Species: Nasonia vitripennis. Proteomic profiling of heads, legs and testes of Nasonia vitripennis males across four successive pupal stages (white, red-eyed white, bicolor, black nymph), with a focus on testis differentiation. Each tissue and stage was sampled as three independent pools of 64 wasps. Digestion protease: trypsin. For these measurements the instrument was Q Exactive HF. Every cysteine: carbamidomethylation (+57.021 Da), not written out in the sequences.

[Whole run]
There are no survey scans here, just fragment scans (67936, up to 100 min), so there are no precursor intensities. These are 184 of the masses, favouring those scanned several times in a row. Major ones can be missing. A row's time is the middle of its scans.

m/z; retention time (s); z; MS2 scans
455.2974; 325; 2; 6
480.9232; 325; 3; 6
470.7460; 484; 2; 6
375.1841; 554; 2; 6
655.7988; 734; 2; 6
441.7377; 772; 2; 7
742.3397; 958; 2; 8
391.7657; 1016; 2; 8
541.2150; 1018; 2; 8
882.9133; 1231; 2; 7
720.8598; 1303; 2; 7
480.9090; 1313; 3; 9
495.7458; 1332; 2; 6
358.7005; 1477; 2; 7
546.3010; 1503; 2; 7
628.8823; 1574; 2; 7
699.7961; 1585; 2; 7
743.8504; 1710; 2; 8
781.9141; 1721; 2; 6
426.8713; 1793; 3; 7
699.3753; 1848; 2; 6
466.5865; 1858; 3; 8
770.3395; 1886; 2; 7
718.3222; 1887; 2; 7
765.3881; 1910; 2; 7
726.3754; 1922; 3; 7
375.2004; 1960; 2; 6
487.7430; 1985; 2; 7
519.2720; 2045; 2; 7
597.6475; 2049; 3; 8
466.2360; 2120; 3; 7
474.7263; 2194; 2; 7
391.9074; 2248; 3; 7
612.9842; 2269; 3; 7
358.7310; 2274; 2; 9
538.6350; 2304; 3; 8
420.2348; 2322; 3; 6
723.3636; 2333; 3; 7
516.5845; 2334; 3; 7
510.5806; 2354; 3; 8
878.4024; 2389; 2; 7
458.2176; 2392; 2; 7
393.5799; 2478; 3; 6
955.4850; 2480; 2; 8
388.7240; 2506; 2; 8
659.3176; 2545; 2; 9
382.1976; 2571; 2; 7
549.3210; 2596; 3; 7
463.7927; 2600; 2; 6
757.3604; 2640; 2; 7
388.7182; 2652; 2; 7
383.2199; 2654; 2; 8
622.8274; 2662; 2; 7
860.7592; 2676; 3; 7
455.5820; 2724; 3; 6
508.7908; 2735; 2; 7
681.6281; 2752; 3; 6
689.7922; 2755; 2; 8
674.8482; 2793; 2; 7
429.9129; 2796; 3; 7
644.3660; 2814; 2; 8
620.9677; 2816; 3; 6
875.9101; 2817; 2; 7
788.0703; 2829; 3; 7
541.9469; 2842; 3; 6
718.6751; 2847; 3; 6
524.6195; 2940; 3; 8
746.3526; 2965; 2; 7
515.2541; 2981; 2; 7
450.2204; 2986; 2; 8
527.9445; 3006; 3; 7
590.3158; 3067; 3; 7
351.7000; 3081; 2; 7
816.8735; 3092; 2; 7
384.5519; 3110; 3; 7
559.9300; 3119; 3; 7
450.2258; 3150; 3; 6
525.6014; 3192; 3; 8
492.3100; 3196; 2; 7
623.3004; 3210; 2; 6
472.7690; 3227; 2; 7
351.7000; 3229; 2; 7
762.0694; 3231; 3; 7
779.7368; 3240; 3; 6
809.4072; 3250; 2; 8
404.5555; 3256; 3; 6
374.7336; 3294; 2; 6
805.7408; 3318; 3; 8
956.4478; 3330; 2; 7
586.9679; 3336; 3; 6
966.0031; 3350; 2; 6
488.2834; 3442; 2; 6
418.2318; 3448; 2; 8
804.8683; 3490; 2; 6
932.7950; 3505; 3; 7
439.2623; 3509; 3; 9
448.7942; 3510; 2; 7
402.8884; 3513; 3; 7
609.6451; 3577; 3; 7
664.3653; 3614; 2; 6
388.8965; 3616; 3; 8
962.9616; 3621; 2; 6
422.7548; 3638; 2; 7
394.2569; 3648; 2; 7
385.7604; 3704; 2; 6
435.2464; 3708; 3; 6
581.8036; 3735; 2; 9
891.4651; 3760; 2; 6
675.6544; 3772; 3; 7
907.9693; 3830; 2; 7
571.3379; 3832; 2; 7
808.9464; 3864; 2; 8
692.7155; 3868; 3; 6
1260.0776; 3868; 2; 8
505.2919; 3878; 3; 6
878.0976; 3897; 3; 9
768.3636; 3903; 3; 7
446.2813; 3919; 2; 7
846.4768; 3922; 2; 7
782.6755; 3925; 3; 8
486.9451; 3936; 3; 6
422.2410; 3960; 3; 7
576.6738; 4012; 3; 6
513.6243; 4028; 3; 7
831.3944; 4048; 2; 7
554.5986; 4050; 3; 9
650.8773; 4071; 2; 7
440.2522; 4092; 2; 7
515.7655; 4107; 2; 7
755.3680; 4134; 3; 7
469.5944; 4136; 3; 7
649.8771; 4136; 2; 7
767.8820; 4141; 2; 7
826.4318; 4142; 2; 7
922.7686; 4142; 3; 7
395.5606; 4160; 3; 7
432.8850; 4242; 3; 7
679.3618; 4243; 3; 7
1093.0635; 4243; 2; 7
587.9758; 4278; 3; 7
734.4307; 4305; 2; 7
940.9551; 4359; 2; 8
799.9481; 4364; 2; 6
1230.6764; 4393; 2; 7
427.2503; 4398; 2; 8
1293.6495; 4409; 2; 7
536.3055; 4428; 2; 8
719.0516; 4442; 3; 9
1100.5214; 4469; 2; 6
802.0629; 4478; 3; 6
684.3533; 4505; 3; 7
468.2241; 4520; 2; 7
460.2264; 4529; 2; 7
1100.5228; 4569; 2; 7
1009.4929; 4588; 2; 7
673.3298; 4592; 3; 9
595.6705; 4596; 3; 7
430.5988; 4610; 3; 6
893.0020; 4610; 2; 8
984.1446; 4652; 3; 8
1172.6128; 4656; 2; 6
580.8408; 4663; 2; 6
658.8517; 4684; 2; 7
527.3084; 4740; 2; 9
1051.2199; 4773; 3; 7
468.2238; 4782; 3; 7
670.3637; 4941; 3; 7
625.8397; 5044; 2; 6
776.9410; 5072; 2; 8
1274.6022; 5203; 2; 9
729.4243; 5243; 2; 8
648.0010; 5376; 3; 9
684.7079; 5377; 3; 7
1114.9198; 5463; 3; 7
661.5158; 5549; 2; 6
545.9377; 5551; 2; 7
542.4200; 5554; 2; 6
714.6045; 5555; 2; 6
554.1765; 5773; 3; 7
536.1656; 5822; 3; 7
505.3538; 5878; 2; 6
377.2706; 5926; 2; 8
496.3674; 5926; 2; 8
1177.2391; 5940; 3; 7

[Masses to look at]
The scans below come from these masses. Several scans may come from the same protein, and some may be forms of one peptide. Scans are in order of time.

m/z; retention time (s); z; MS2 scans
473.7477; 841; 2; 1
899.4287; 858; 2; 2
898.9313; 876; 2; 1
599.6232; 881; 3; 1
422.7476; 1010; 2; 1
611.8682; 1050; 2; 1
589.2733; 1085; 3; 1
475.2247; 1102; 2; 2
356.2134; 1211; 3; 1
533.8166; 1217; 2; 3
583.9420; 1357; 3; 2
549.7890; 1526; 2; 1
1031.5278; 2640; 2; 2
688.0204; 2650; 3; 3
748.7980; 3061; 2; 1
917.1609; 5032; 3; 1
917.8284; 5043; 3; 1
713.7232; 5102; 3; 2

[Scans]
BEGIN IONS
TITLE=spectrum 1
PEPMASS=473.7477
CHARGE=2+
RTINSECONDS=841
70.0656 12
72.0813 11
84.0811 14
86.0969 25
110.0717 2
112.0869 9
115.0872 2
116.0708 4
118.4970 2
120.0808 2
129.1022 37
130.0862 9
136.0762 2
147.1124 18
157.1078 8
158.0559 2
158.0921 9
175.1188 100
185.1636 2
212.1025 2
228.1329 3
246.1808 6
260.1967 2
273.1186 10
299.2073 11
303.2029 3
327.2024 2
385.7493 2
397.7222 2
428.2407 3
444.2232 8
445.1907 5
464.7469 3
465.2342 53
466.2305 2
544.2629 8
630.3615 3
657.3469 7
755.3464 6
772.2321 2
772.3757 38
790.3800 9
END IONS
Putative peptide: RCQVLDR
P(correct): 0.99
Alternative assignments: none close
Peak identities: 72.08 -> imm. V | 86.10 -> imm. L/I | 112.09 -> imm. R-NH3 | 157.11 -> y1-H2O | 158.09 -> y1-NH3 | 175.12 -> y1 | 228.13 -> QV internal | 273.12 -> y2-NH3 | 445.19 -> b3 | 464.75 -> parent-H2O++ | 465.23 -> parent-NH3++ | 544.26 -> b4 | 630.36 -> y5 | 657.35 -> b5 | 755.35 -> b6-NH3 | 772.38 -> b6 | 790.38 -> y6

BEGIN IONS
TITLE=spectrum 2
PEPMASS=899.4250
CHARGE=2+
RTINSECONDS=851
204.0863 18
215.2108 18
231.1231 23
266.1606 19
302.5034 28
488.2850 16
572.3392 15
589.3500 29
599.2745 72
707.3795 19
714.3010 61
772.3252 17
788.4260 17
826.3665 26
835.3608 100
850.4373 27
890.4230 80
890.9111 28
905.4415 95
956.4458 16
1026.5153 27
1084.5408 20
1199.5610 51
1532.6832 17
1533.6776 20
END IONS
Putative peptide: KHEDFDKAIN[+0.9840]GHEEK
P(correct): 0.90
Alternative assignments: none close
Peak identities: 266.16 -> b2 | 599.27 -> y5 | 714.30 -> y6 | 772.33 -> b6 | 826.37 -> b14++ | 835.36 -> y14++ | 890.42 -> parent-H2O++ | 890.91 -> parent-NH3++ | 1026.52 -> y9 | 1084.54 -> b9 | 1199.56 -> b10 | 1532.68 -> y13 | 1533.68 -> y13 isotope

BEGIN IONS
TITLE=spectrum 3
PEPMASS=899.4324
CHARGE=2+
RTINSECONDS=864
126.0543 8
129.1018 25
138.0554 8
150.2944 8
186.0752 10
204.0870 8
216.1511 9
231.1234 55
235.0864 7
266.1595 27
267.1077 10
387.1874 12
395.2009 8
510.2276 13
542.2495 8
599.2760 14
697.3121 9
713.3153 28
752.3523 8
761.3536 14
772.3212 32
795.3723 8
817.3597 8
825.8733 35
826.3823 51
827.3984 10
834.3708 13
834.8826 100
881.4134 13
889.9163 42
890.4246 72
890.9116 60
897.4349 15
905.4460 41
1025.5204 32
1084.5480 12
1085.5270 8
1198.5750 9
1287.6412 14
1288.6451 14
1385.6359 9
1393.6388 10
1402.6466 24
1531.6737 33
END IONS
Putative peptide: KHEDFDKAINGHEEK selected as M+1
P(correct): 0.99
Alternative assignments: none close
Peak identities: 129.10 -> y1-H2O | 266.16 -> b2 | 267.11 -> HE internal | 387.19 -> y3-H2O | 395.20 -> b3 | 510.23 -> b4 | 542.25 -> y4 | 599.28 -> y5 | 713.32 -> y6 | 752.35 -> b13-H2O++ | 761.35 -> b13++ | 772.32 -> b6 | 817.36 -> b14-NH3++ | 825.87 -> b14++ | 826.38 -> b14++ isotope | 834.88 -> y14++ | 889.92 -> parent-H2O++ | 890.42 -> parent-H2O++ isotope | 897.43 -> y8 | 1025.52 -> y9 | 1198.58 -> b10 | 1385.64 -> y12-NH3 | 1402.65 -> y12

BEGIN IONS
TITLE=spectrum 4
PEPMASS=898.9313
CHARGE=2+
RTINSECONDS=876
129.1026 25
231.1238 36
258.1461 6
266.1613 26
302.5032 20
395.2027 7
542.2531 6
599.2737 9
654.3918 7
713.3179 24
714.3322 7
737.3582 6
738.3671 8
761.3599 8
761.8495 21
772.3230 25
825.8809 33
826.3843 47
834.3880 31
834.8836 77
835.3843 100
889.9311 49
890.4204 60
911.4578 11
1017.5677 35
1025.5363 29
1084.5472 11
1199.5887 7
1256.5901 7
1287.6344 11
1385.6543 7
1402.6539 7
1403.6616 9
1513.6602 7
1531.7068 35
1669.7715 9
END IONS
Relative to scan 2, the neutral mass is about 0.99 Da lighter. Shared peaks include that scan's b2, b6, b9 and y5. Shifted by that mass, divided by the ion's charge: scan 2's b14++ to 825.88, y6 to 713.32, y9 to 1025.54, y13 to 1531.71, y14++ to 834.88.
Putative peptide: KHEDFDKAINGHEEK
P(correct): 0.99
Alternative assignments: none close
Peak identities: 129.10 -> y1-H2O | 258.15 -> y2-H2O | 266.16 -> b2 | 395.20 -> b3 | 542.25 -> y4 | 599.27 -> y5 | 713.32 -> y6 | 761.36 -> b13++ | 772.32 -> b6 | 825.88 -> b14++ | 826.38 -> y14-NH3++ | 834.88 -> y14++ | 835.38 -> y14++ isotope | 889.93 -> parent-H2O++ | 890.42 -> parent-NH3++ | 1025.54 -> y9 | 1084.55 -> b9 | 1287.63 -> y11 | 1385.65 -> y12-NH3 | 1402.65 -> y12 | 1403.66 -> y12 isotope | 1531.71 -> y13

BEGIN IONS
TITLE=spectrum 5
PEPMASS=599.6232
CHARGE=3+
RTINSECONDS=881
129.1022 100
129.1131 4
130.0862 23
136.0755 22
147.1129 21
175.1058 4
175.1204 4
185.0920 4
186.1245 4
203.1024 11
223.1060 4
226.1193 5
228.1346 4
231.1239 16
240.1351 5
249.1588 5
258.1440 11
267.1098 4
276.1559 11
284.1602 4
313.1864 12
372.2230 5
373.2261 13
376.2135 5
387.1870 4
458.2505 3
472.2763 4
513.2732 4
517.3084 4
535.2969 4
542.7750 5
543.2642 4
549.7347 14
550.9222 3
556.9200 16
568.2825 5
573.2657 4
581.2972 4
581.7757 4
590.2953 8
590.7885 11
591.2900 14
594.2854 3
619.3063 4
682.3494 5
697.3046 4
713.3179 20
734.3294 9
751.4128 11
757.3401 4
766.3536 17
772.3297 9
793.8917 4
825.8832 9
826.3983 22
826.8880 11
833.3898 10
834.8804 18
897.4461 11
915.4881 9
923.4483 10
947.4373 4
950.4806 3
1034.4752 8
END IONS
Same neutral mass as scan 4, in a different charge state and at about the same time. Shared peaks include scan 4's b6, b14++, y6 and y14++.
Putative peptide: KHEDFDKAINGHEEK
P(correct): 0.99
Alternative assignments: none close
Peak identities: 129.10 -> y1-H2O | 130.09 -> y1-NH3 | 147.11 -> y1 | 203.10 -> y3++ | 258.14 -> y2-H2O | 276.16 -> y2 | 387.19 -> y3-H2O | 513.27 -> y9++ | 542.78 -> b9++ | 590.79 -> b10-H2O++ | 591.29 -> b10-NH3++ | 619.31 -> b11-H2O++ | 713.32 -> y6 | 757.34 -> y13-H2O++ | 766.35 -> y13++ | 772.33 -> b6 | 825.88 -> b14++ | 826.40 -> y7 | 834.88 -> y14++ | 897.45 -> y8

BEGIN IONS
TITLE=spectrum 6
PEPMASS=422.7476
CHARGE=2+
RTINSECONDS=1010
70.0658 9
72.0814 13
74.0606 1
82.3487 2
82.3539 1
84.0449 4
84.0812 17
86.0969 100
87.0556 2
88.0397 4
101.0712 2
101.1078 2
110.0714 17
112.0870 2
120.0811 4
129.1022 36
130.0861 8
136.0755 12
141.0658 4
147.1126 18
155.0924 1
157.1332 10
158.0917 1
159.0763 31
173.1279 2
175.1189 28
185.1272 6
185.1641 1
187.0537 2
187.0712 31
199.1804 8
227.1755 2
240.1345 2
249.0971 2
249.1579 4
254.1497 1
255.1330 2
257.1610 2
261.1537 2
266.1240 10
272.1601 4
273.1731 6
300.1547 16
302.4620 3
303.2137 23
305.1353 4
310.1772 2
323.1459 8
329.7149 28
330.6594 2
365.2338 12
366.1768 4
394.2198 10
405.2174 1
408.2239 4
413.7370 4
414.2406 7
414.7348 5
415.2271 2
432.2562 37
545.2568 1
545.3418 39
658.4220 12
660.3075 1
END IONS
Putative peptide: DALIEKR
P(correct): 0.99
Alternative assignments: none close
Peak identities: 84.04 -> imm. E-H2O | 84.08 -> imm. K-NH3 | 86.10 -> imm. L/I | 88.04 -> a1 | 101.11 -> imm. K | 112.09 -> imm. R-NH3 | 157.13 -> AL-CO internal | 158.09 -> y1-NH3 | 159.08 -> a2 | 175.12 -> y1 | 185.13 -> AL internal | 187.07 -> b2 | 199.18 -> LI-CO internal | 227.18 -> LI internal | 272.16 -> a3 | 273.17 -> y4++ | 300.15 -> b3 | 303.21 -> y2 | 329.71 -> y5++ | 365.23 -> y6++ | 415.23 -> y3-NH3 | 432.26 -> y3 | 545.34 -> y4 | 658.42 -> y5

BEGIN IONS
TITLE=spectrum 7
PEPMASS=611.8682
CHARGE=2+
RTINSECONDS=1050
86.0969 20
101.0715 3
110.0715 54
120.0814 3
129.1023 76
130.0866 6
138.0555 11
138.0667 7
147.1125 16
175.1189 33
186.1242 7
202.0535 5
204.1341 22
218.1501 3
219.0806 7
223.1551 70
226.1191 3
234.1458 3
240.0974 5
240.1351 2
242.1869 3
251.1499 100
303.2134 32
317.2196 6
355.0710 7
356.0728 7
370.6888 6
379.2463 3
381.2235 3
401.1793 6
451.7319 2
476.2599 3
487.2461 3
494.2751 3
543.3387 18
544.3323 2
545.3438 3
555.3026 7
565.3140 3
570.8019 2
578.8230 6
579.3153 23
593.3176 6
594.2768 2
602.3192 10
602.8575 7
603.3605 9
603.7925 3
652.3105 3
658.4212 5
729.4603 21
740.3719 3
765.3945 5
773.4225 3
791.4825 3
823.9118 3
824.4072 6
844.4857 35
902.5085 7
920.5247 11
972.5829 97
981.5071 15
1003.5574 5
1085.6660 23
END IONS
Relative to scan 6, the neutral mass is about 378.24 Da heavier. Shared peaks include that scan's y1, y2, y4 and y5. Shifted by that mass: that scan's b2 to 565.31 (b5 here).
Putative peptide: HLKDALIEKR
P(correct): 0.99
Alternative assignments: none close
Peak identities: 86.10 -> imm. L/I | 110.07 -> imm. H | 175.12 -> y1 | 223.16 -> a2 | 242.19 -> LK internal | 251.15 -> b2 | 303.21 -> y2 | 379.25 -> b3 | 476.26 -> b4-H2O | 494.28 -> b4 | 543.34 -> y9++ | 545.34 -> y4 | 565.31 -> b5 | 602.86 -> parent-H2O++ | 603.36 -> parent-NH3++ | 658.42 -> y5 | 729.46 -> y6 | 791.48 -> b7 | 844.49 -> y7 | 902.51 -> b8-H2O | 920.52 -> b8 | 972.58 -> y8 | 1085.67 -> y9

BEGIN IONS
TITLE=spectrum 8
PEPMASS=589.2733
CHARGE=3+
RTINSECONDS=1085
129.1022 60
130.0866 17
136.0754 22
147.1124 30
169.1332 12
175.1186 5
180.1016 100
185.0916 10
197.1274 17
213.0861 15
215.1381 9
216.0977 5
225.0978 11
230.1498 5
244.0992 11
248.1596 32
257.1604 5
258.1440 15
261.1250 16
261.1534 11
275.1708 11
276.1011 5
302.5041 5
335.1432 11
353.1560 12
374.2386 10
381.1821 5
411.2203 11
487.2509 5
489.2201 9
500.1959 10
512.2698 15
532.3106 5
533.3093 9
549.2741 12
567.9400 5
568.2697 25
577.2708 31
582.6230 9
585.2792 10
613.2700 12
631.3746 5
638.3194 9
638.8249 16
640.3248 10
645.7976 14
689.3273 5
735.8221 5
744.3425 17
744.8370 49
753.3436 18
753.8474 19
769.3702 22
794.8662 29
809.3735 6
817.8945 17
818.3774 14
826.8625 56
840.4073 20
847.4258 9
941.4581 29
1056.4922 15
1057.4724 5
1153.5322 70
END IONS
Putative peptide: LM[+15.9949]QSHPDTAEQTYTK
P(correct): 0.99
Alternative assignments: none close
Peak identities: 129.10 -> y1-H2O | 130.09 -> y1-NH3 | 136.08 -> imm. Y | 147.11 -> y1 | 185.09 -> PD-CO internal | 197.13 -> b2-CH4SO | 213.09 -> PD internal | 216.10 -> QS internal | 225.10 -> SH internal | 230.15 -> y2-H2O | 248.16 -> y2 | 261.13 -> b2 | 276.10 -> M[+15.9949]Q internal | 335.14 -> QSH-H2O internal | 353.16 -> QSH internal | 411.22 -> y3 | 512.27 -> y4 | 549.27 -> b5-CH4SO | 567.94 -> parent-CH4SO+++ | 568.27 -> y10-H2O++ | 577.27 -> y10++ | 585.28 -> a5 | 613.27 -> b5 | 640.32 -> y5 | 645.80 -> y11++ | 744.34 -> y13-H2O++ | 744.84 -> y13-NH3++ | 753.34 -> y13++ | 753.85 -> y13++ isotope | 769.37 -> y6 | 794.87 -> y14-CH4SO++ | 826.86 -> y14++ | 840.41 -> y7 | 941.46 -> y8 | 1153.53 -> y10

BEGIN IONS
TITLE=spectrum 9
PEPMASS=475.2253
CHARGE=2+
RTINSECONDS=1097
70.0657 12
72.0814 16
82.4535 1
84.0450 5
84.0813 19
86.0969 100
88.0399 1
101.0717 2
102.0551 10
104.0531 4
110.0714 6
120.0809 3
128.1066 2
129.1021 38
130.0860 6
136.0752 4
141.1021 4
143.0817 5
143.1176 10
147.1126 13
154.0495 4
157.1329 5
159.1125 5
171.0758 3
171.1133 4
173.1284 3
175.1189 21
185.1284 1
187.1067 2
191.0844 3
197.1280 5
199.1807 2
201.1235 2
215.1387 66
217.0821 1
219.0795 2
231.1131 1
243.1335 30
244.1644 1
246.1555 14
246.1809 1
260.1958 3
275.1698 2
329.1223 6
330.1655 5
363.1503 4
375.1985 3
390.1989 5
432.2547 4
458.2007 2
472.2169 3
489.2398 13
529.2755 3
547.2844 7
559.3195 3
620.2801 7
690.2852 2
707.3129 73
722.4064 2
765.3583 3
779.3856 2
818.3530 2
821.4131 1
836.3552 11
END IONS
Putative peptide: LESMNEAR
P(correct): 0.99
Alternative assignments: none close
Peak identities: 84.05 -> imm. E-H2O | 86.10 -> imm. L/I | 102.06 -> imm. E | 104.05 -> imm. M | 175.12 -> y1 | 191.08 -> SM-CO internal | 215.14 -> a2 | 217.08 -> ES internal | 219.08 -> SM internal | 243.13 -> b2 | 246.16 -> y2 | 330.17 -> b3 | 375.20 -> y3 | 472.22 -> y4-NH3 | 489.24 -> y4 | 620.28 -> y5 | 690.29 -> y6-NH3 | 707.31 -> y6 | 836.36 -> y7

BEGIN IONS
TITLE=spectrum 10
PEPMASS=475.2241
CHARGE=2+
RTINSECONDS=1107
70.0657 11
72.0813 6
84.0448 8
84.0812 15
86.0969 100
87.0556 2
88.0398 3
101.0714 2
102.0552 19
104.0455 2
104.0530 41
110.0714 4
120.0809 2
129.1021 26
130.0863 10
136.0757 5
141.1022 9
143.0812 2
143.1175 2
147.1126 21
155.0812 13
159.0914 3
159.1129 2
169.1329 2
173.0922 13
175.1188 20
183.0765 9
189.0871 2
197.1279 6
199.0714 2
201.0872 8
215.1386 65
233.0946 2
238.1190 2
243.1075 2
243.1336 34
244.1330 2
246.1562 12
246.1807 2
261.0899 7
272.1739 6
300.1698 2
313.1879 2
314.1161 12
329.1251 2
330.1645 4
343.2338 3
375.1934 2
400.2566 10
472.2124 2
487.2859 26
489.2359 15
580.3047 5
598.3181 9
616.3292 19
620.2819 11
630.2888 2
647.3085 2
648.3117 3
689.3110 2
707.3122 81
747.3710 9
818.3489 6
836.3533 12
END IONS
The same precursor as scan 9 and at about the same time. The peaks in common include that scan's b3, y1, y2, y3, y4, y5, y6 and y7.
Putative peptide: LESMNEAR
P(correct): 0.99
Alternative assignments: none close
Peak identities: 84.04 -> imm. E-H2O | 86.10 -> imm. L/I | 87.06 -> imm. N | 102.06 -> imm. E | 104.05 -> imm. M | 173.09 -> EA-CO internal | 175.12 -> y1 | 183.08 -> EA-H2O internal | 201.09 -> EA internal | 215.14 -> a2 | 243.13 -> b2 | 246.16 -> y2 | 330.16 -> b3 | 375.19 -> y3 | 472.21 -> y4-NH3 | 489.24 -> y4 | 620.28 -> y5 | 707.31 -> y6 | 818.35 -> y7-H2O | 836.35 -> y7

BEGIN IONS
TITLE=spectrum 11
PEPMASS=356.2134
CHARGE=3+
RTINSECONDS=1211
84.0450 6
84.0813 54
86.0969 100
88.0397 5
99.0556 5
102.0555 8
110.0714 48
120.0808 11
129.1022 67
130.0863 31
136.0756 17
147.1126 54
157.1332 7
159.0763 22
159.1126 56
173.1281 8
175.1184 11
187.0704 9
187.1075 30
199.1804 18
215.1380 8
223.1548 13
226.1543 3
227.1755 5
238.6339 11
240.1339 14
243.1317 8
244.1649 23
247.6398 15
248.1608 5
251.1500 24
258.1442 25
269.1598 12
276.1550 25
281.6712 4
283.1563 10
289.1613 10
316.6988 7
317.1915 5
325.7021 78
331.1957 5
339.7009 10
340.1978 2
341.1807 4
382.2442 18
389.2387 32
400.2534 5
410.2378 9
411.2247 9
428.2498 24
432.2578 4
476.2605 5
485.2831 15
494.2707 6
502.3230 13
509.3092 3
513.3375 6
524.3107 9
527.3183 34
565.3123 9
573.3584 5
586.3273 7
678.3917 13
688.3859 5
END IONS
Relative to scan 7, this peptide measures about 156.10 Da lighter. Shared peaks include scan 7's b2, b4 and b5. Moved by the same mass: scan 7's y2 to 147.11 (y1 here), y4 to 389.24 (y3 here), y5 to 502.32 (y4 here), y6 to 573.36 (y5 here), y7 to 688.39 (y6 here).
Putative peptide: HLKDALIEK
P(correct): 0.99
Alternative assignments: none close
Peak identities: 84.05 -> imm. E-H2O | 84.08 -> imm. K-NH3 | 86.10 -> imm. L/I | 88.04 -> imm. D | 102.06 -> imm. E | 110.07 -> imm. H | 129.10 -> y1-H2O | 130.09 -> y1-NH3 | 147.11 -> y1 | 159.08 -> DA-CO internal | 187.07 -> DA internal | 199.18 -> LI-CO internal | 215.14 -> IE-CO internal | 223.15 -> a2 | 227.18 -> LI internal | 238.63 -> b4-H2O++ | 243.13 -> IE internal | 247.64 -> b4++ | 251.15 -> b2 | 258.14 -> y2-H2O | 276.16 -> y2 | 283.16 -> b5++ | 339.70 -> b6++ | 389.24 -> y3 | 428.25 -> LKDA internal | 476.26 -> b4-H2O | 494.27 -> b4 | 502.32 -> y4 | 565.31 -> b5 | 573.36 -> y5 | 678.39 -> b6 | 688.39 -> y6

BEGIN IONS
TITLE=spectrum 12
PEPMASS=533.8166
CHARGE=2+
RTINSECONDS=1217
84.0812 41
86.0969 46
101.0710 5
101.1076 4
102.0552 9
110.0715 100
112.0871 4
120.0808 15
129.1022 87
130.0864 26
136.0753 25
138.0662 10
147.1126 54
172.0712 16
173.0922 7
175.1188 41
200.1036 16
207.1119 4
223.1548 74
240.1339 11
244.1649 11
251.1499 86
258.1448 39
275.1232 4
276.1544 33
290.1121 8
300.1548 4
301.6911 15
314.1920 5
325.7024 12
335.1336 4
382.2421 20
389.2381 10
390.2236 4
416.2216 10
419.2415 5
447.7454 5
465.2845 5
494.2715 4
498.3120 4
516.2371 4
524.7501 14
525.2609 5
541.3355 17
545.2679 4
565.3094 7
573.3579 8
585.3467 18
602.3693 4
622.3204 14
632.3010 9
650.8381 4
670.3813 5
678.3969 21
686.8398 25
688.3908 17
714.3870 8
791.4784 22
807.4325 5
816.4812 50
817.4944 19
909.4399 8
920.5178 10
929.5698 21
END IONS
Same neutral mass as scan 11, at another charge and at about the same time. The peaks in common include that scan's b4, b5, b6, y1, y2, y3, y5 and y6.
Putative peptide: HLKDALIEK
P(correct): 0.99
Alternative assignments: none close
Peak identities: 84.08 -> imm. K-NH3 | 86.10 -> imm. L/I | 101.11 -> imm. K | 102.06 -> imm. E | 110.07 -> imm. H | 129.10 -> y1-H2O | 130.09 -> y1-NH3 | 147.11 -> y1 | 223.15 -> a2 | 251.15 -> b2 | 258.14 -> y2-H2O | 276.15 -> y2 | 300.15 -> DAL internal | 389.24 -> y3 | 465.28 -> y8++ | 494.27 -> b4 | 565.31 -> b5 | 573.36 -> y5 | 670.38 -> y6-H2O | 678.40 -> b6 | 688.39 -> y6 | 791.48 -> b7 | 816.48 -> y7 | 920.52 -> b8 | 929.57 -> y8

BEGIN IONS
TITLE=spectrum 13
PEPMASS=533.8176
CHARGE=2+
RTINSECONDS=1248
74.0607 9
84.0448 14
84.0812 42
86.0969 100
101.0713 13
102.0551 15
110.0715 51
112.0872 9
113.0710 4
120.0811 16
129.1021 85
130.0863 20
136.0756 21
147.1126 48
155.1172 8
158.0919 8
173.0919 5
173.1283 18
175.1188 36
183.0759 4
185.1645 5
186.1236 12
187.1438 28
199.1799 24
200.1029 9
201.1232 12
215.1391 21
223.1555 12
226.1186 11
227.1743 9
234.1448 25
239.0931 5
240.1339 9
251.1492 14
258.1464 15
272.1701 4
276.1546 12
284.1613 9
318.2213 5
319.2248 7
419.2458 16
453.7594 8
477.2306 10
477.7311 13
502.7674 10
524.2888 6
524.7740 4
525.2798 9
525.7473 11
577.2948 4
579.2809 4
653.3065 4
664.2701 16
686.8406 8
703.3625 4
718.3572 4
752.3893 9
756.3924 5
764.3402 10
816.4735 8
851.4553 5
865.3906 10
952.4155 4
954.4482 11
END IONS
The same precursor as scan 12. The peaks in common include that scan's b2, y1, y2 and y7.
Putative peptide: HLKDALIEK
P(correct): 0.90
Alternative assignments: none close
Peak identities: 84.04 -> imm. E-H2O | 84.08 -> imm. K-NH3 | 86.10 -> imm. L/I | 102.06 -> imm. E | 110.07 -> imm. H | 129.10 -> y1-H2O | 130.09 -> y1-NH3 | 147.11 -> y1 | 223.16 -> a2 | 251.15 -> b2 | 258.15 -> y2-H2O | 276.15 -> y2 | 816.47 -> y7

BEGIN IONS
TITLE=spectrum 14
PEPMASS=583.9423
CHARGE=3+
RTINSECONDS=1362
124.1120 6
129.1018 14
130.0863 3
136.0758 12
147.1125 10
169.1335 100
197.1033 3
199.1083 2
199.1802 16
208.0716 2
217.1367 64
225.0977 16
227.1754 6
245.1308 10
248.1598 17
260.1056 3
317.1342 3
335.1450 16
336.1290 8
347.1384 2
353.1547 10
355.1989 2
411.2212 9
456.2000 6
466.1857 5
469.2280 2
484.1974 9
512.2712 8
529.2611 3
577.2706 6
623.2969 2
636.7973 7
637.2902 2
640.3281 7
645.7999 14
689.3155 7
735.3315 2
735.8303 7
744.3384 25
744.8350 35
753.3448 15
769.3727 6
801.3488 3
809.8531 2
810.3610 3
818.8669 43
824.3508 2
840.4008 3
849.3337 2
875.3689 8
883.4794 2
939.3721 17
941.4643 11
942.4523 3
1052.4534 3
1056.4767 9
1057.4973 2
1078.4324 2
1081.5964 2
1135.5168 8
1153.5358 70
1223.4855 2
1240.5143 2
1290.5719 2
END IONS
Relative to scan 8, the neutral mass is about 15.99 Da lighter. Shared peaks include scan 8's y5, y6, y7, y8, y10, y10++, y11++ and y13++. Shifted by that mass, divided by the ion's charge: that scan's b2 to 245.13, y14++ to 818.87.
Putative peptide: LMQSHPDTAEQTYTK
P(correct): 0.99
Alternative assignments: none close
Peak identities: 129.10 -> y1-H2O | 130.09 -> y1-NH3 | 136.08 -> imm. Y | 147.11 -> y1 | 197.10 -> SH-CO internal | 217.14 -> a2 | 225.10 -> SH internal | 245.13 -> b2 | 248.16 -> y2 | 260.11 -> MQ internal | 335.15 -> QSH-H2O internal | 347.14 -> MQS internal | 353.15 -> QSH internal | 411.22 -> y3 | 484.20 -> MQSH internal | 512.27 -> y4 | 577.27 -> y10++ | 623.30 -> y5-NH3 | 636.80 -> y11-H2O++ | 637.29 -> y11-NH3++ | 640.33 -> y5 | 645.80 -> y11++ | 689.32 -> y12++ | 744.34 -> y13-H2O++ | 744.84 -> y13-NH3++ | 753.34 -> y13++ | 769.37 -> y6 | 809.85 -> y14-H2O++ | 810.36 -> y14-H2O++ isotope | 818.87 -> y14++ | 840.40 -> y7 | 941.46 -> y8 | 1056.48 -> y9 | 1135.52 -> y10-H2O | 1153.54 -> y10

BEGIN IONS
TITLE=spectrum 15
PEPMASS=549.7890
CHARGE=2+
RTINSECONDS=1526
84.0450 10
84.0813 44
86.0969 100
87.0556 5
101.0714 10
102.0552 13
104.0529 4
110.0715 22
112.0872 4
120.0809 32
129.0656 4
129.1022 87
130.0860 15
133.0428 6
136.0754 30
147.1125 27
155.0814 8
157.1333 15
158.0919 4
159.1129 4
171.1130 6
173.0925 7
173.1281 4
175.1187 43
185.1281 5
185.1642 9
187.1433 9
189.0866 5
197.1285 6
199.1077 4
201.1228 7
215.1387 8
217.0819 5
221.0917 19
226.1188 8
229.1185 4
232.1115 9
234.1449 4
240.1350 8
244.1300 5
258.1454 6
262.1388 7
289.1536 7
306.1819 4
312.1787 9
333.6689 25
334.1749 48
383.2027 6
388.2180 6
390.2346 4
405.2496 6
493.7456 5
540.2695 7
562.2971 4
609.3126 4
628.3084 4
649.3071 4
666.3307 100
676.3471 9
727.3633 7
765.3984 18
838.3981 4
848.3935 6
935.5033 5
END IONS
Putative peptide: YGIVPQEHR
P(correct): 0.75
Alternative assignments: YGLVGPNGHGK (0.20)
Peak identities under the best match: 84.05 -> imm. E-H2O | 86.10 -> imm. L/I | 101.07 -> imm. Q | 102.06 -> imm. E | 110.07 -> imm. H | 112.09 -> imm. R-NH3 | 136.08 -> imm. Y | 158.09 -> y1-NH3 | 171.11 -> GI internal | 175.12 -> y1 | 197.13 -> VP internal | 221.09 -> b2 | 226.12 -> PQ internal | 306.18 -> a3 | 312.18 -> y2 | 333.67 -> y5++ | 334.17 -> b3 | 383.20 -> y6++ | 649.31 -> y5-NH3 | 666.33 -> y5 | 765.40 -> y6 | 935.50 -> y8

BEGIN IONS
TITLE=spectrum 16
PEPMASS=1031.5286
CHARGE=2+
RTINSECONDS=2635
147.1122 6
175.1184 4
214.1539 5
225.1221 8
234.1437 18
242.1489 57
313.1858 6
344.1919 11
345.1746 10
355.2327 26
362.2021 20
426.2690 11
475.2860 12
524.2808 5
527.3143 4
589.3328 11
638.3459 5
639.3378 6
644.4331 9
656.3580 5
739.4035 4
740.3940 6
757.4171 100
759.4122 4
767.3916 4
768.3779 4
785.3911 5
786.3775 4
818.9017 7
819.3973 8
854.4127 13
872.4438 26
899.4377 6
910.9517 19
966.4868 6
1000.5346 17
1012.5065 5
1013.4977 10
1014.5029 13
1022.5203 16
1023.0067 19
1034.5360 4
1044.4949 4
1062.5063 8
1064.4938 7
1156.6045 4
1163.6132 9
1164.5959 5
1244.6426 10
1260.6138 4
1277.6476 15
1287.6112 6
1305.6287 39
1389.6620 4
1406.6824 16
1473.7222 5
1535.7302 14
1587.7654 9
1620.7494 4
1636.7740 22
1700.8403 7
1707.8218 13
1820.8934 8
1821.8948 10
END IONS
Putative peptide: LQLATEENYKDPANIQSK
P(correct): 0.99
Alternative assignments: none close
Peak identities: 147.11 -> y1 | 214.15 -> a2 | 225.12 -> b2-NH3 | 234.14 -> y2 | 242.15 -> b2 | 313.19 -> QLA internal | 344.19 -> y3-H2O | 345.17 -> y3-NH3 | 355.23 -> b3 | 362.20 -> y3 | 426.27 -> b4 | 475.29 -> y4 | 524.28 -> PANIQ internal | 527.31 -> b5 | 589.33 -> y5 | 638.35 -> b6-H2O | 656.36 -> b6 | 739.40 -> y7-H2O | 740.39 -> y7-NH3 | 757.42 -> y7 | 767.39 -> b7-H2O | 854.41 -> y15++ | 872.44 -> y8 | 899.44 -> b8 | 910.95 -> y16++ | 1000.53 -> y9 | 1022.52 -> parent-H2O++ | 1023.01 -> parent-NH3++ | 1044.49 -> b9-H2O | 1062.51 -> b9 | 1260.61 -> y11-NH3 | 1277.65 -> y11 | 1287.61 -> b11-H2O | 1305.63 -> b11 | 1389.66 -> y12-NH3 | 1406.68 -> y12 | 1473.72 -> b13 | 1535.73 -> y13 | 1587.77 -> b14 | 1636.77 -> y14 | 1700.84 -> b15 | 1707.82 -> y15 | 1820.89 -> y16 | 1821.89 -> y16 isotope

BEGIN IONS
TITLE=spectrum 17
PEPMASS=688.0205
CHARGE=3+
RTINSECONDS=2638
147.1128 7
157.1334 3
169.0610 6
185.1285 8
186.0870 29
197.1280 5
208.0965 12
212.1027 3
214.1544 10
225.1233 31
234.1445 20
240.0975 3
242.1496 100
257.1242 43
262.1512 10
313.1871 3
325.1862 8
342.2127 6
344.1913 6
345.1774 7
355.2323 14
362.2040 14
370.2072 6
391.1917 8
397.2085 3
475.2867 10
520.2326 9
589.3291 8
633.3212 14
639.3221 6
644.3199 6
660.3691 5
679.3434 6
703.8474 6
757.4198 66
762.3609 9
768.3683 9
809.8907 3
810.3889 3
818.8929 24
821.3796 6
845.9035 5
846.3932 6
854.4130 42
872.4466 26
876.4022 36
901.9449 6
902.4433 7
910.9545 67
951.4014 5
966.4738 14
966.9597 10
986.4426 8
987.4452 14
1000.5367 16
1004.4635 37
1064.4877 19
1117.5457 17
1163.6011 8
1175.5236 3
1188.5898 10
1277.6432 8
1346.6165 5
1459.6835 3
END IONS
The same neutral mass as scan 16, at another charge and at about the same time. Recurring here: scan 16's y4, y5, y7, y8, y9, y11, y15++ and y16++.
Putative peptide: LQLATEENYKDPANIQSK
P(correct): 0.99
Alternative assignments: none close
Peak identities: 147.11 -> y1 | 157.13 -> LA-CO internal | 185.13 -> LA internal | 214.15 -> a2 | 225.12 -> b2-NH3 | 234.14 -> y2 | 242.15 -> b2 | 313.19 -> QLA internal | 344.19 -> y3-H2O | 345.18 -> y3-NH3 | 355.23 -> b3 | 362.20 -> y3 | 370.21 -> y7-H2O++ | 475.29 -> y4 | 589.33 -> y5 | 639.32 -> y11++ | 644.32 -> b11-H2O++ | 660.37 -> y6 | 703.85 -> y12++ | 757.42 -> y7 | 768.37 -> y13++ | 809.89 -> y14-H2O++ | 810.39 -> y14-H2O++ isotope | 818.89 -> y14++ | 845.90 -> y15-NH3++ | 854.41 -> y15++ | 872.45 -> y8 | 901.94 -> y16-H2O++ | 902.44 -> y16-NH3++ | 910.95 -> y16++ | 966.47 -> y17-NH3++ | 1000.54 -> y9 | 1163.60 -> y10 | 1277.64 -> y11
Another precursor seems to contribute: ANALQNELEESR (2+), giving 186.09 -> b2 | 257.12 -> b3 | 262.15 -> y2 | 391.19 -> y3 | 520.23 -> y4 | 633.32 -> y5 | 762.36 -> y6 | 876.40 -> y7 | 1004.46 -> y8 | 1117.55 -> y9 | 1188.59 -> y10

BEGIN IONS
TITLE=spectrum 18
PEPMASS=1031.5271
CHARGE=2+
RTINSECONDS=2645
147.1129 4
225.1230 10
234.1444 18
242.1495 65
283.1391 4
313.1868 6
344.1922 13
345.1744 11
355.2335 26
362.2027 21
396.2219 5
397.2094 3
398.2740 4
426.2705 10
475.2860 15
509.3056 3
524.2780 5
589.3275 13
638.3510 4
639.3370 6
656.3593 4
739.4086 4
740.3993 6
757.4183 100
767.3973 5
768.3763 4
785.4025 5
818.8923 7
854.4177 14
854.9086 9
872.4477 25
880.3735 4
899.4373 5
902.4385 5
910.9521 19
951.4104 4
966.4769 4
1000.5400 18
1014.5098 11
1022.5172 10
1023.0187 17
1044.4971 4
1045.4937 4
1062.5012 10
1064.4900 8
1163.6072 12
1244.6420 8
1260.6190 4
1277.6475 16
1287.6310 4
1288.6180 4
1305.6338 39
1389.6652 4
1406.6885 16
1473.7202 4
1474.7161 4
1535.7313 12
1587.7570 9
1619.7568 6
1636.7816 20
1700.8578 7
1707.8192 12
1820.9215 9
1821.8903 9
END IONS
Same neutral mass as scan 17, at another charge and at about the same time. The peaks in common include that scan's y8, y9, y10, y11, y13++, y14++, y15++ and y16++.
Putative peptide: LQLATEENYKDPANIQSK
P(correct): 0.99
Alternative assignments: none close
Peak identities: 147.11 -> y1 | 225.12 -> b2-NH3 | 234.14 -> y2 | 242.15 -> b2 | 283.14 -> PAN internal | 313.19 -> QLA internal | 344.19 -> y3-H2O | 345.17 -> y3-NH3 | 355.23 -> b3 | 362.20 -> y3 | 396.22 -> PANI internal | 398.27 -> a4 | 426.27 -> b4 | 475.29 -> y4 | 509.31 -> b5-H2O | 524.28 -> PANIQ internal | 589.33 -> y5 | 638.35 -> b6-H2O | 656.36 -> b6 | 739.41 -> y7-H2O | 740.40 -> y7-NH3 | 757.42 -> y7 | 767.40 -> b7-H2O | 768.38 -> y13++ | 785.40 -> b7 | 818.89 -> y14++ | 854.42 -> y15++ | 872.45 -> y8 | 899.44 -> b8 | 902.44 -> y16-NH3++ | 910.95 -> y16++ | 966.48 -> y17-NH3++ | 1000.54 -> y9 | 1022.52 -> parent-H2O++ | 1023.02 -> parent-NH3++ | 1044.50 -> b9-H2O | 1045.49 -> b9-NH3 | 1062.50 -> b9 | 1163.61 -> y10 | 1260.62 -> y11-NH3 | 1277.65 -> y11 | 1287.63 -> b11-H2O | 1305.63 -> b11 | 1389.67 -> y12-NH3 | 1406.69 -> y12 | 1473.72 -> b13 | 1474.72 -> b13 isotope | 1535.73 -> y13 | 1587.76 -> b14 | 1619.76 -> y14-NH3 | 1636.78 -> y14 | 1700.86 -> b15 | 1707.82 -> y15

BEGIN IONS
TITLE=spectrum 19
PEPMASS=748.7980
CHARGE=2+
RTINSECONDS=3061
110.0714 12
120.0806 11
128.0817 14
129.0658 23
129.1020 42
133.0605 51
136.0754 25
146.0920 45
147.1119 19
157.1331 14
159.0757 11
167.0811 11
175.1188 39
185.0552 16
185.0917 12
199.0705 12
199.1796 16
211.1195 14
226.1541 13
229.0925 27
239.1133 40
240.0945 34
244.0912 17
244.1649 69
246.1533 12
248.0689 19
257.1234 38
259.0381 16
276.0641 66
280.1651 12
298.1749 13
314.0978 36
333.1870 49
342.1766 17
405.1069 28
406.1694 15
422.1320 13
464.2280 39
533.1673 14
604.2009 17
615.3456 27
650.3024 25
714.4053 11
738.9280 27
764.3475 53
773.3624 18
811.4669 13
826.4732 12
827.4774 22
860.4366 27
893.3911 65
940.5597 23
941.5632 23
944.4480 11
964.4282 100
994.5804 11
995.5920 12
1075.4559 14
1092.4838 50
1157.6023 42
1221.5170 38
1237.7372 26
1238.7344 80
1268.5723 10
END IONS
Putative peptide: DCEQAENWMSAR
P(correct): 0.99
Alternative assignments: none close
Peak identities: 175.12 -> y1 | 246.15 -> y2 | 248.07 -> a2 | 276.06 -> b2 | 333.19 -> y3 | 405.11 -> b3 | 464.23 -> y4 | 533.17 -> b4 | 604.20 -> b5 | 650.30 -> y5 | 764.35 -> y6 | 893.39 -> y7 | 964.43 -> y8 | 1075.46 -> y9-NH3 | 1092.48 -> y9 | 1221.52 -> y10

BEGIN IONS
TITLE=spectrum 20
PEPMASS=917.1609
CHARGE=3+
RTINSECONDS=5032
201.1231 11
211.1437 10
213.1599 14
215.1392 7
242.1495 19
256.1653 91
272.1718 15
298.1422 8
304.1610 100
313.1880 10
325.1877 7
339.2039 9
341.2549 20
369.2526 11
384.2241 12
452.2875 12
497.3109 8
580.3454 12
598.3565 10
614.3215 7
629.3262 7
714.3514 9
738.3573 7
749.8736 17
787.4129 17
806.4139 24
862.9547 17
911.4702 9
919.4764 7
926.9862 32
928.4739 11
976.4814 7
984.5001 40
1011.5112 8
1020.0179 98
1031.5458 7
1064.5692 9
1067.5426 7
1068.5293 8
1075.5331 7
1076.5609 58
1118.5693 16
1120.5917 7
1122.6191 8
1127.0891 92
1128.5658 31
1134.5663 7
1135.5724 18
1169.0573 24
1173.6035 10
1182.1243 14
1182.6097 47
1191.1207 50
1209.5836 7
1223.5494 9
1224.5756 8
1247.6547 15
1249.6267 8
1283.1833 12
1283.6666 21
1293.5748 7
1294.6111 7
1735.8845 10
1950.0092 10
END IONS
Putative peptide: IAALQTLADQLIAAEHYAARPIDER
P(correct): 0.99
Alternative assignments: none close
Peak identities: 211.14 -> PI internal | 215.14 -> TL internal | 242.15 -> LQ internal | 256.17 -> b3 | 304.16 -> y2 | 313.19 -> ALQ internal | 341.25 -> a4 | 369.25 -> b4 | 384.22 -> AALQ internal | 497.31 -> b5 | 580.35 -> b6-H2O | 598.36 -> b6 | 614.32 -> y10++ | 629.33 -> y5 | 714.35 -> y12++ | 749.87 -> y13++ | 806.41 -> y14++ | 862.95 -> y15++ | 926.99 -> y16++ | 984.50 -> y17++ | 1011.51 -> y18-NH3++ | 1020.02 -> y18++ | 1076.56 -> y19++ | 1118.57 -> y20-NH3++ | 1127.09 -> y20++ | 1182.61 -> y21-NH3++ | 1191.12 -> y21++ | 1247.65 -> y22++ | 1283.18 -> y23++

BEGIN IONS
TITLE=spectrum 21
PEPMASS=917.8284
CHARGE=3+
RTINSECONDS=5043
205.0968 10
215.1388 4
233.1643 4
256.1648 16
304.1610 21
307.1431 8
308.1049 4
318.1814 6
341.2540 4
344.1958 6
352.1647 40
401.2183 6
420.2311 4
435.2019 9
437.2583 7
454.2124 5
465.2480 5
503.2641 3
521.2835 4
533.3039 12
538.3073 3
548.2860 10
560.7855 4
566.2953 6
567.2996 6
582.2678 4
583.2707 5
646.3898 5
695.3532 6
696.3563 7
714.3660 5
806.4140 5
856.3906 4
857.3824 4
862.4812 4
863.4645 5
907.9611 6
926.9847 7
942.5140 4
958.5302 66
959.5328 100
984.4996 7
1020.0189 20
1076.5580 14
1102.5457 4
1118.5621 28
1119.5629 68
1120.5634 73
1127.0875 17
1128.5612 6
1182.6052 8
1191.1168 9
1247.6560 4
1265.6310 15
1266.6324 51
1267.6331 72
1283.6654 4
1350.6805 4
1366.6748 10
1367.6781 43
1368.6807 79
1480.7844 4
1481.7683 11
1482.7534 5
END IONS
Putative peptide: IAALQTLADQLIAAEHYAARPIDER selected as M+2
P(correct): 0.90
Alternative assignments: none close
Peak identities: 256.16 -> b3 | 304.16 -> y2 | 806.41 -> y14++ | 926.98 -> y16++ | 984.50 -> y17++ | 1020.02 -> y18++ | 1076.56 -> y19++ | 1118.56 -> y20-NH3++ | 1127.09 -> y20++ | 1182.61 -> y21-NH3++ | 1191.12 -> y21++ | 1247.66 -> y22++

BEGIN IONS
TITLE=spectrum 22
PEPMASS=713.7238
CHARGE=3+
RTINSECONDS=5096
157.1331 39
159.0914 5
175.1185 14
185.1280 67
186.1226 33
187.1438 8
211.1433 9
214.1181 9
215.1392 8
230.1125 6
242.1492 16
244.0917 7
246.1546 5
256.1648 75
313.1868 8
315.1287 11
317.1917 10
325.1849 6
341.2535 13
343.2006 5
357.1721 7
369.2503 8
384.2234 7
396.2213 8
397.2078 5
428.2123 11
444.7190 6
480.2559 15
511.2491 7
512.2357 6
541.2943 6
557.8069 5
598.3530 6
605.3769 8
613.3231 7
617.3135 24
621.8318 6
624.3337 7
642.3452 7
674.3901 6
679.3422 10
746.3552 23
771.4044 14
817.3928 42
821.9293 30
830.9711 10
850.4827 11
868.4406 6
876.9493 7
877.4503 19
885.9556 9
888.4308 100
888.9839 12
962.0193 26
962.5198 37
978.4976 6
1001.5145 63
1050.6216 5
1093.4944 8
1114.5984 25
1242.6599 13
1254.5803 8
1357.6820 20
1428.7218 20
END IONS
Against scan 20, this peptide measures about 610.31 Da lighter. Shared peaks include that scan's b3, b4 and b6. Moved by the same mass, divided by the ion's charge: scan 20's y13++ to 444.72 (y8++ here), y15++ to 557.81 (y10++ here), y16++ to 621.83 (y11++ here), y17++ to 679.34 (y12++ here), y19++ to 771.40 (y14++ here).
Putative peptide: IAALQTLADQLIAAEHYAAR
P(correct): 0.99
Alternative assignments: none close
Peak identities: 157.13 -> a2 | 175.12 -> y1 | 185.13 -> b2 | 187.14 -> TL-CO internal | 215.14 -> TL internal | 230.11 -> QT internal | 242.15 -> LQ internal | 244.09 -> DQ internal | 246.15 -> y2 | 256.16 -> b3 | 313.19 -> ALQ internal | 315.13 -> ADQ internal | 317.19 -> y3 | 341.25 -> a4 | 369.25 -> b4 | 384.22 -> AALQ internal | 428.21 -> LADQ internal | 444.72 -> y8++ | 480.26 -> y4 | 557.81 -> y10++ | 598.35 -> b6 | 613.32 -> y11-NH3++ | 617.31 -> y5 | 621.83 -> y11++ | 679.34 -> y12++ | 746.36 -> y6 | 771.40 -> y14++ | 817.39 -> y7 | 821.93 -> y15++ | 876.95 -> y16-H2O++ | 877.45 -> y16-NH3++ | 885.96 -> y16++ | 888.43 -> y8 | 1001.51 -> y9 | 1114.60 -> y10 | 1242.66 -> y11 | 1357.68 -> y12 | 1428.72 -> y13

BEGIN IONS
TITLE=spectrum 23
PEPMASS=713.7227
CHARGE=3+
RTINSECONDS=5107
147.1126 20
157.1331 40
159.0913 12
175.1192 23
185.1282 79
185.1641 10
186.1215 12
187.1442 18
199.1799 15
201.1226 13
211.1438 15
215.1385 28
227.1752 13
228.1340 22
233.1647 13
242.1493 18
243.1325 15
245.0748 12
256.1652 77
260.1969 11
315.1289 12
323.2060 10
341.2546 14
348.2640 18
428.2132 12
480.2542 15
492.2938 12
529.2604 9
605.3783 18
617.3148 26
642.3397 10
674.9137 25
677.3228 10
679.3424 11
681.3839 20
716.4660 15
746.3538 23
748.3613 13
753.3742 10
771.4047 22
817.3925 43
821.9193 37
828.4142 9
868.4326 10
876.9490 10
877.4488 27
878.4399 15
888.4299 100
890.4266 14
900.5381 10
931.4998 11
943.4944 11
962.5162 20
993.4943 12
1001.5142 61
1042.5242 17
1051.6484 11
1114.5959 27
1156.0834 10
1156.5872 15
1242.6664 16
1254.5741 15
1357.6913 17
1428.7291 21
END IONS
Same precursor as scan 22 and at about the same time. Recurring here: scan 22's y9, y10, y11, y12, y12++, y13, y14++ and y15++.
Putative peptide: IAALQTLADQLIAAEHYAAR
P(correct): 0.99
Alternative assignments: none close
Peak identities: 157.13 -> a2 | 175.12 -> y1 | 185.13 -> b2 | 187.14 -> TL-CO internal | 199.18 -> LI-CO internal | 215.14 -> TL internal | 227.18 -> LI internal | 242.15 -> LQ internal | 256.17 -> b3 | 315.13 -> ADQ internal | 428.21 -> LADQ internal | 480.25 -> y4 | 617.31 -> y5 | 679.34 -> y12++ | 746.35 -> y6 | 771.40 -> y14++ | 817.39 -> y7 | 821.92 -> y15++ | 876.95 -> y16-H2O++ | 877.45 -> y16-NH3++ | 888.43 -> y8 | 1001.51 -> y9 | 1114.60 -> y10 | 1242.67 -> y11 | 1357.69 -> y12 | 1428.73 -> y13

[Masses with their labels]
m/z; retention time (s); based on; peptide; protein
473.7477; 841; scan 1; RCQVLDR; Spectrin alpha chain (A0A7M7IPM5)
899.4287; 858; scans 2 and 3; KHEDFDKAINGHEEK selected as M+1; Spectrin alpha chain (A0A7M7IPM5)
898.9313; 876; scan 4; KHEDFDKAINGHEEK; Spectrin alpha chain (A0A7M7IPM5)
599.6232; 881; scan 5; KHEDFDKAINGHEEK; Spectrin alpha chain (A0A7M7IPM5)
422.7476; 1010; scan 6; DALIEKR; Spectrin alpha chain (A0A7M7IPM5)
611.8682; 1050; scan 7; HLKDALIEKR; Spectrin alpha chain (A0A7M7IPM5)
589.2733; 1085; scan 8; LM[+15.9949]QSHPDTAEQTYTK; Spectrin alpha chain (A0A7M7IPM5)
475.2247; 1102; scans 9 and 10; LESMNEAR; Spectrin alpha chain (A0A7M7IPM5)
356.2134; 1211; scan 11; HLKDALIEK; Spectrin alpha chain (A0A7M7IPM5)
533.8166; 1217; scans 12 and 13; HLKDALIEK; Spectrin alpha chain (A0A7M7IPM5)
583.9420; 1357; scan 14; LMQSHPDTAEQTYTK; Spectrin alpha chain (A0A7M7IPM5)
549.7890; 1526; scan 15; YGIVPQEHR (uncertain); Spectrin alpha chain (A0A7M7IPM5), if the peptide is right
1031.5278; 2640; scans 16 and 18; LQLATEENYKDPANIQSK; Spectrin alpha chain (A0A7M7IPM5)
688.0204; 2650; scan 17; LQLATEENYKDPANIQSK; Spectrin alpha chain (A0A7M7IPM5)
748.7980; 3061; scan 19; DCEQAENWMSAR; Spectrin alpha chain (A0A7M7IPM5)
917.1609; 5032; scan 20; IAALQTLADQLIAAEHYAARPIDER; Spectrin alpha chain (A0A7M7IPM5)
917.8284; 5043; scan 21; IAALQTLADQLIAAEHYAARPIDER selected as M+2; Spectrin alpha chain (A0A7M7IPM5)
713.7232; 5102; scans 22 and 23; IAALQTLADQLIAAEHYAAR; Spectrin alpha chain (A0A7M7IPM5)

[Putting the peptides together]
- Scans 1, 2, 3, 4, 5, 6, 7, 8, 9, 10, 11, 12, 13, 14, 16, 17, 18, 19, 20, 21, 22 and 23: 11 peptides of Spectrin alpha chain (A0A7M7IPM5). These scans cover residues 1251-1265, 1387-1394, 1420-1431, 1455-1501, 1504-1513 and 1540-1557 of its 2436 residues. Scan 15 may belong here too.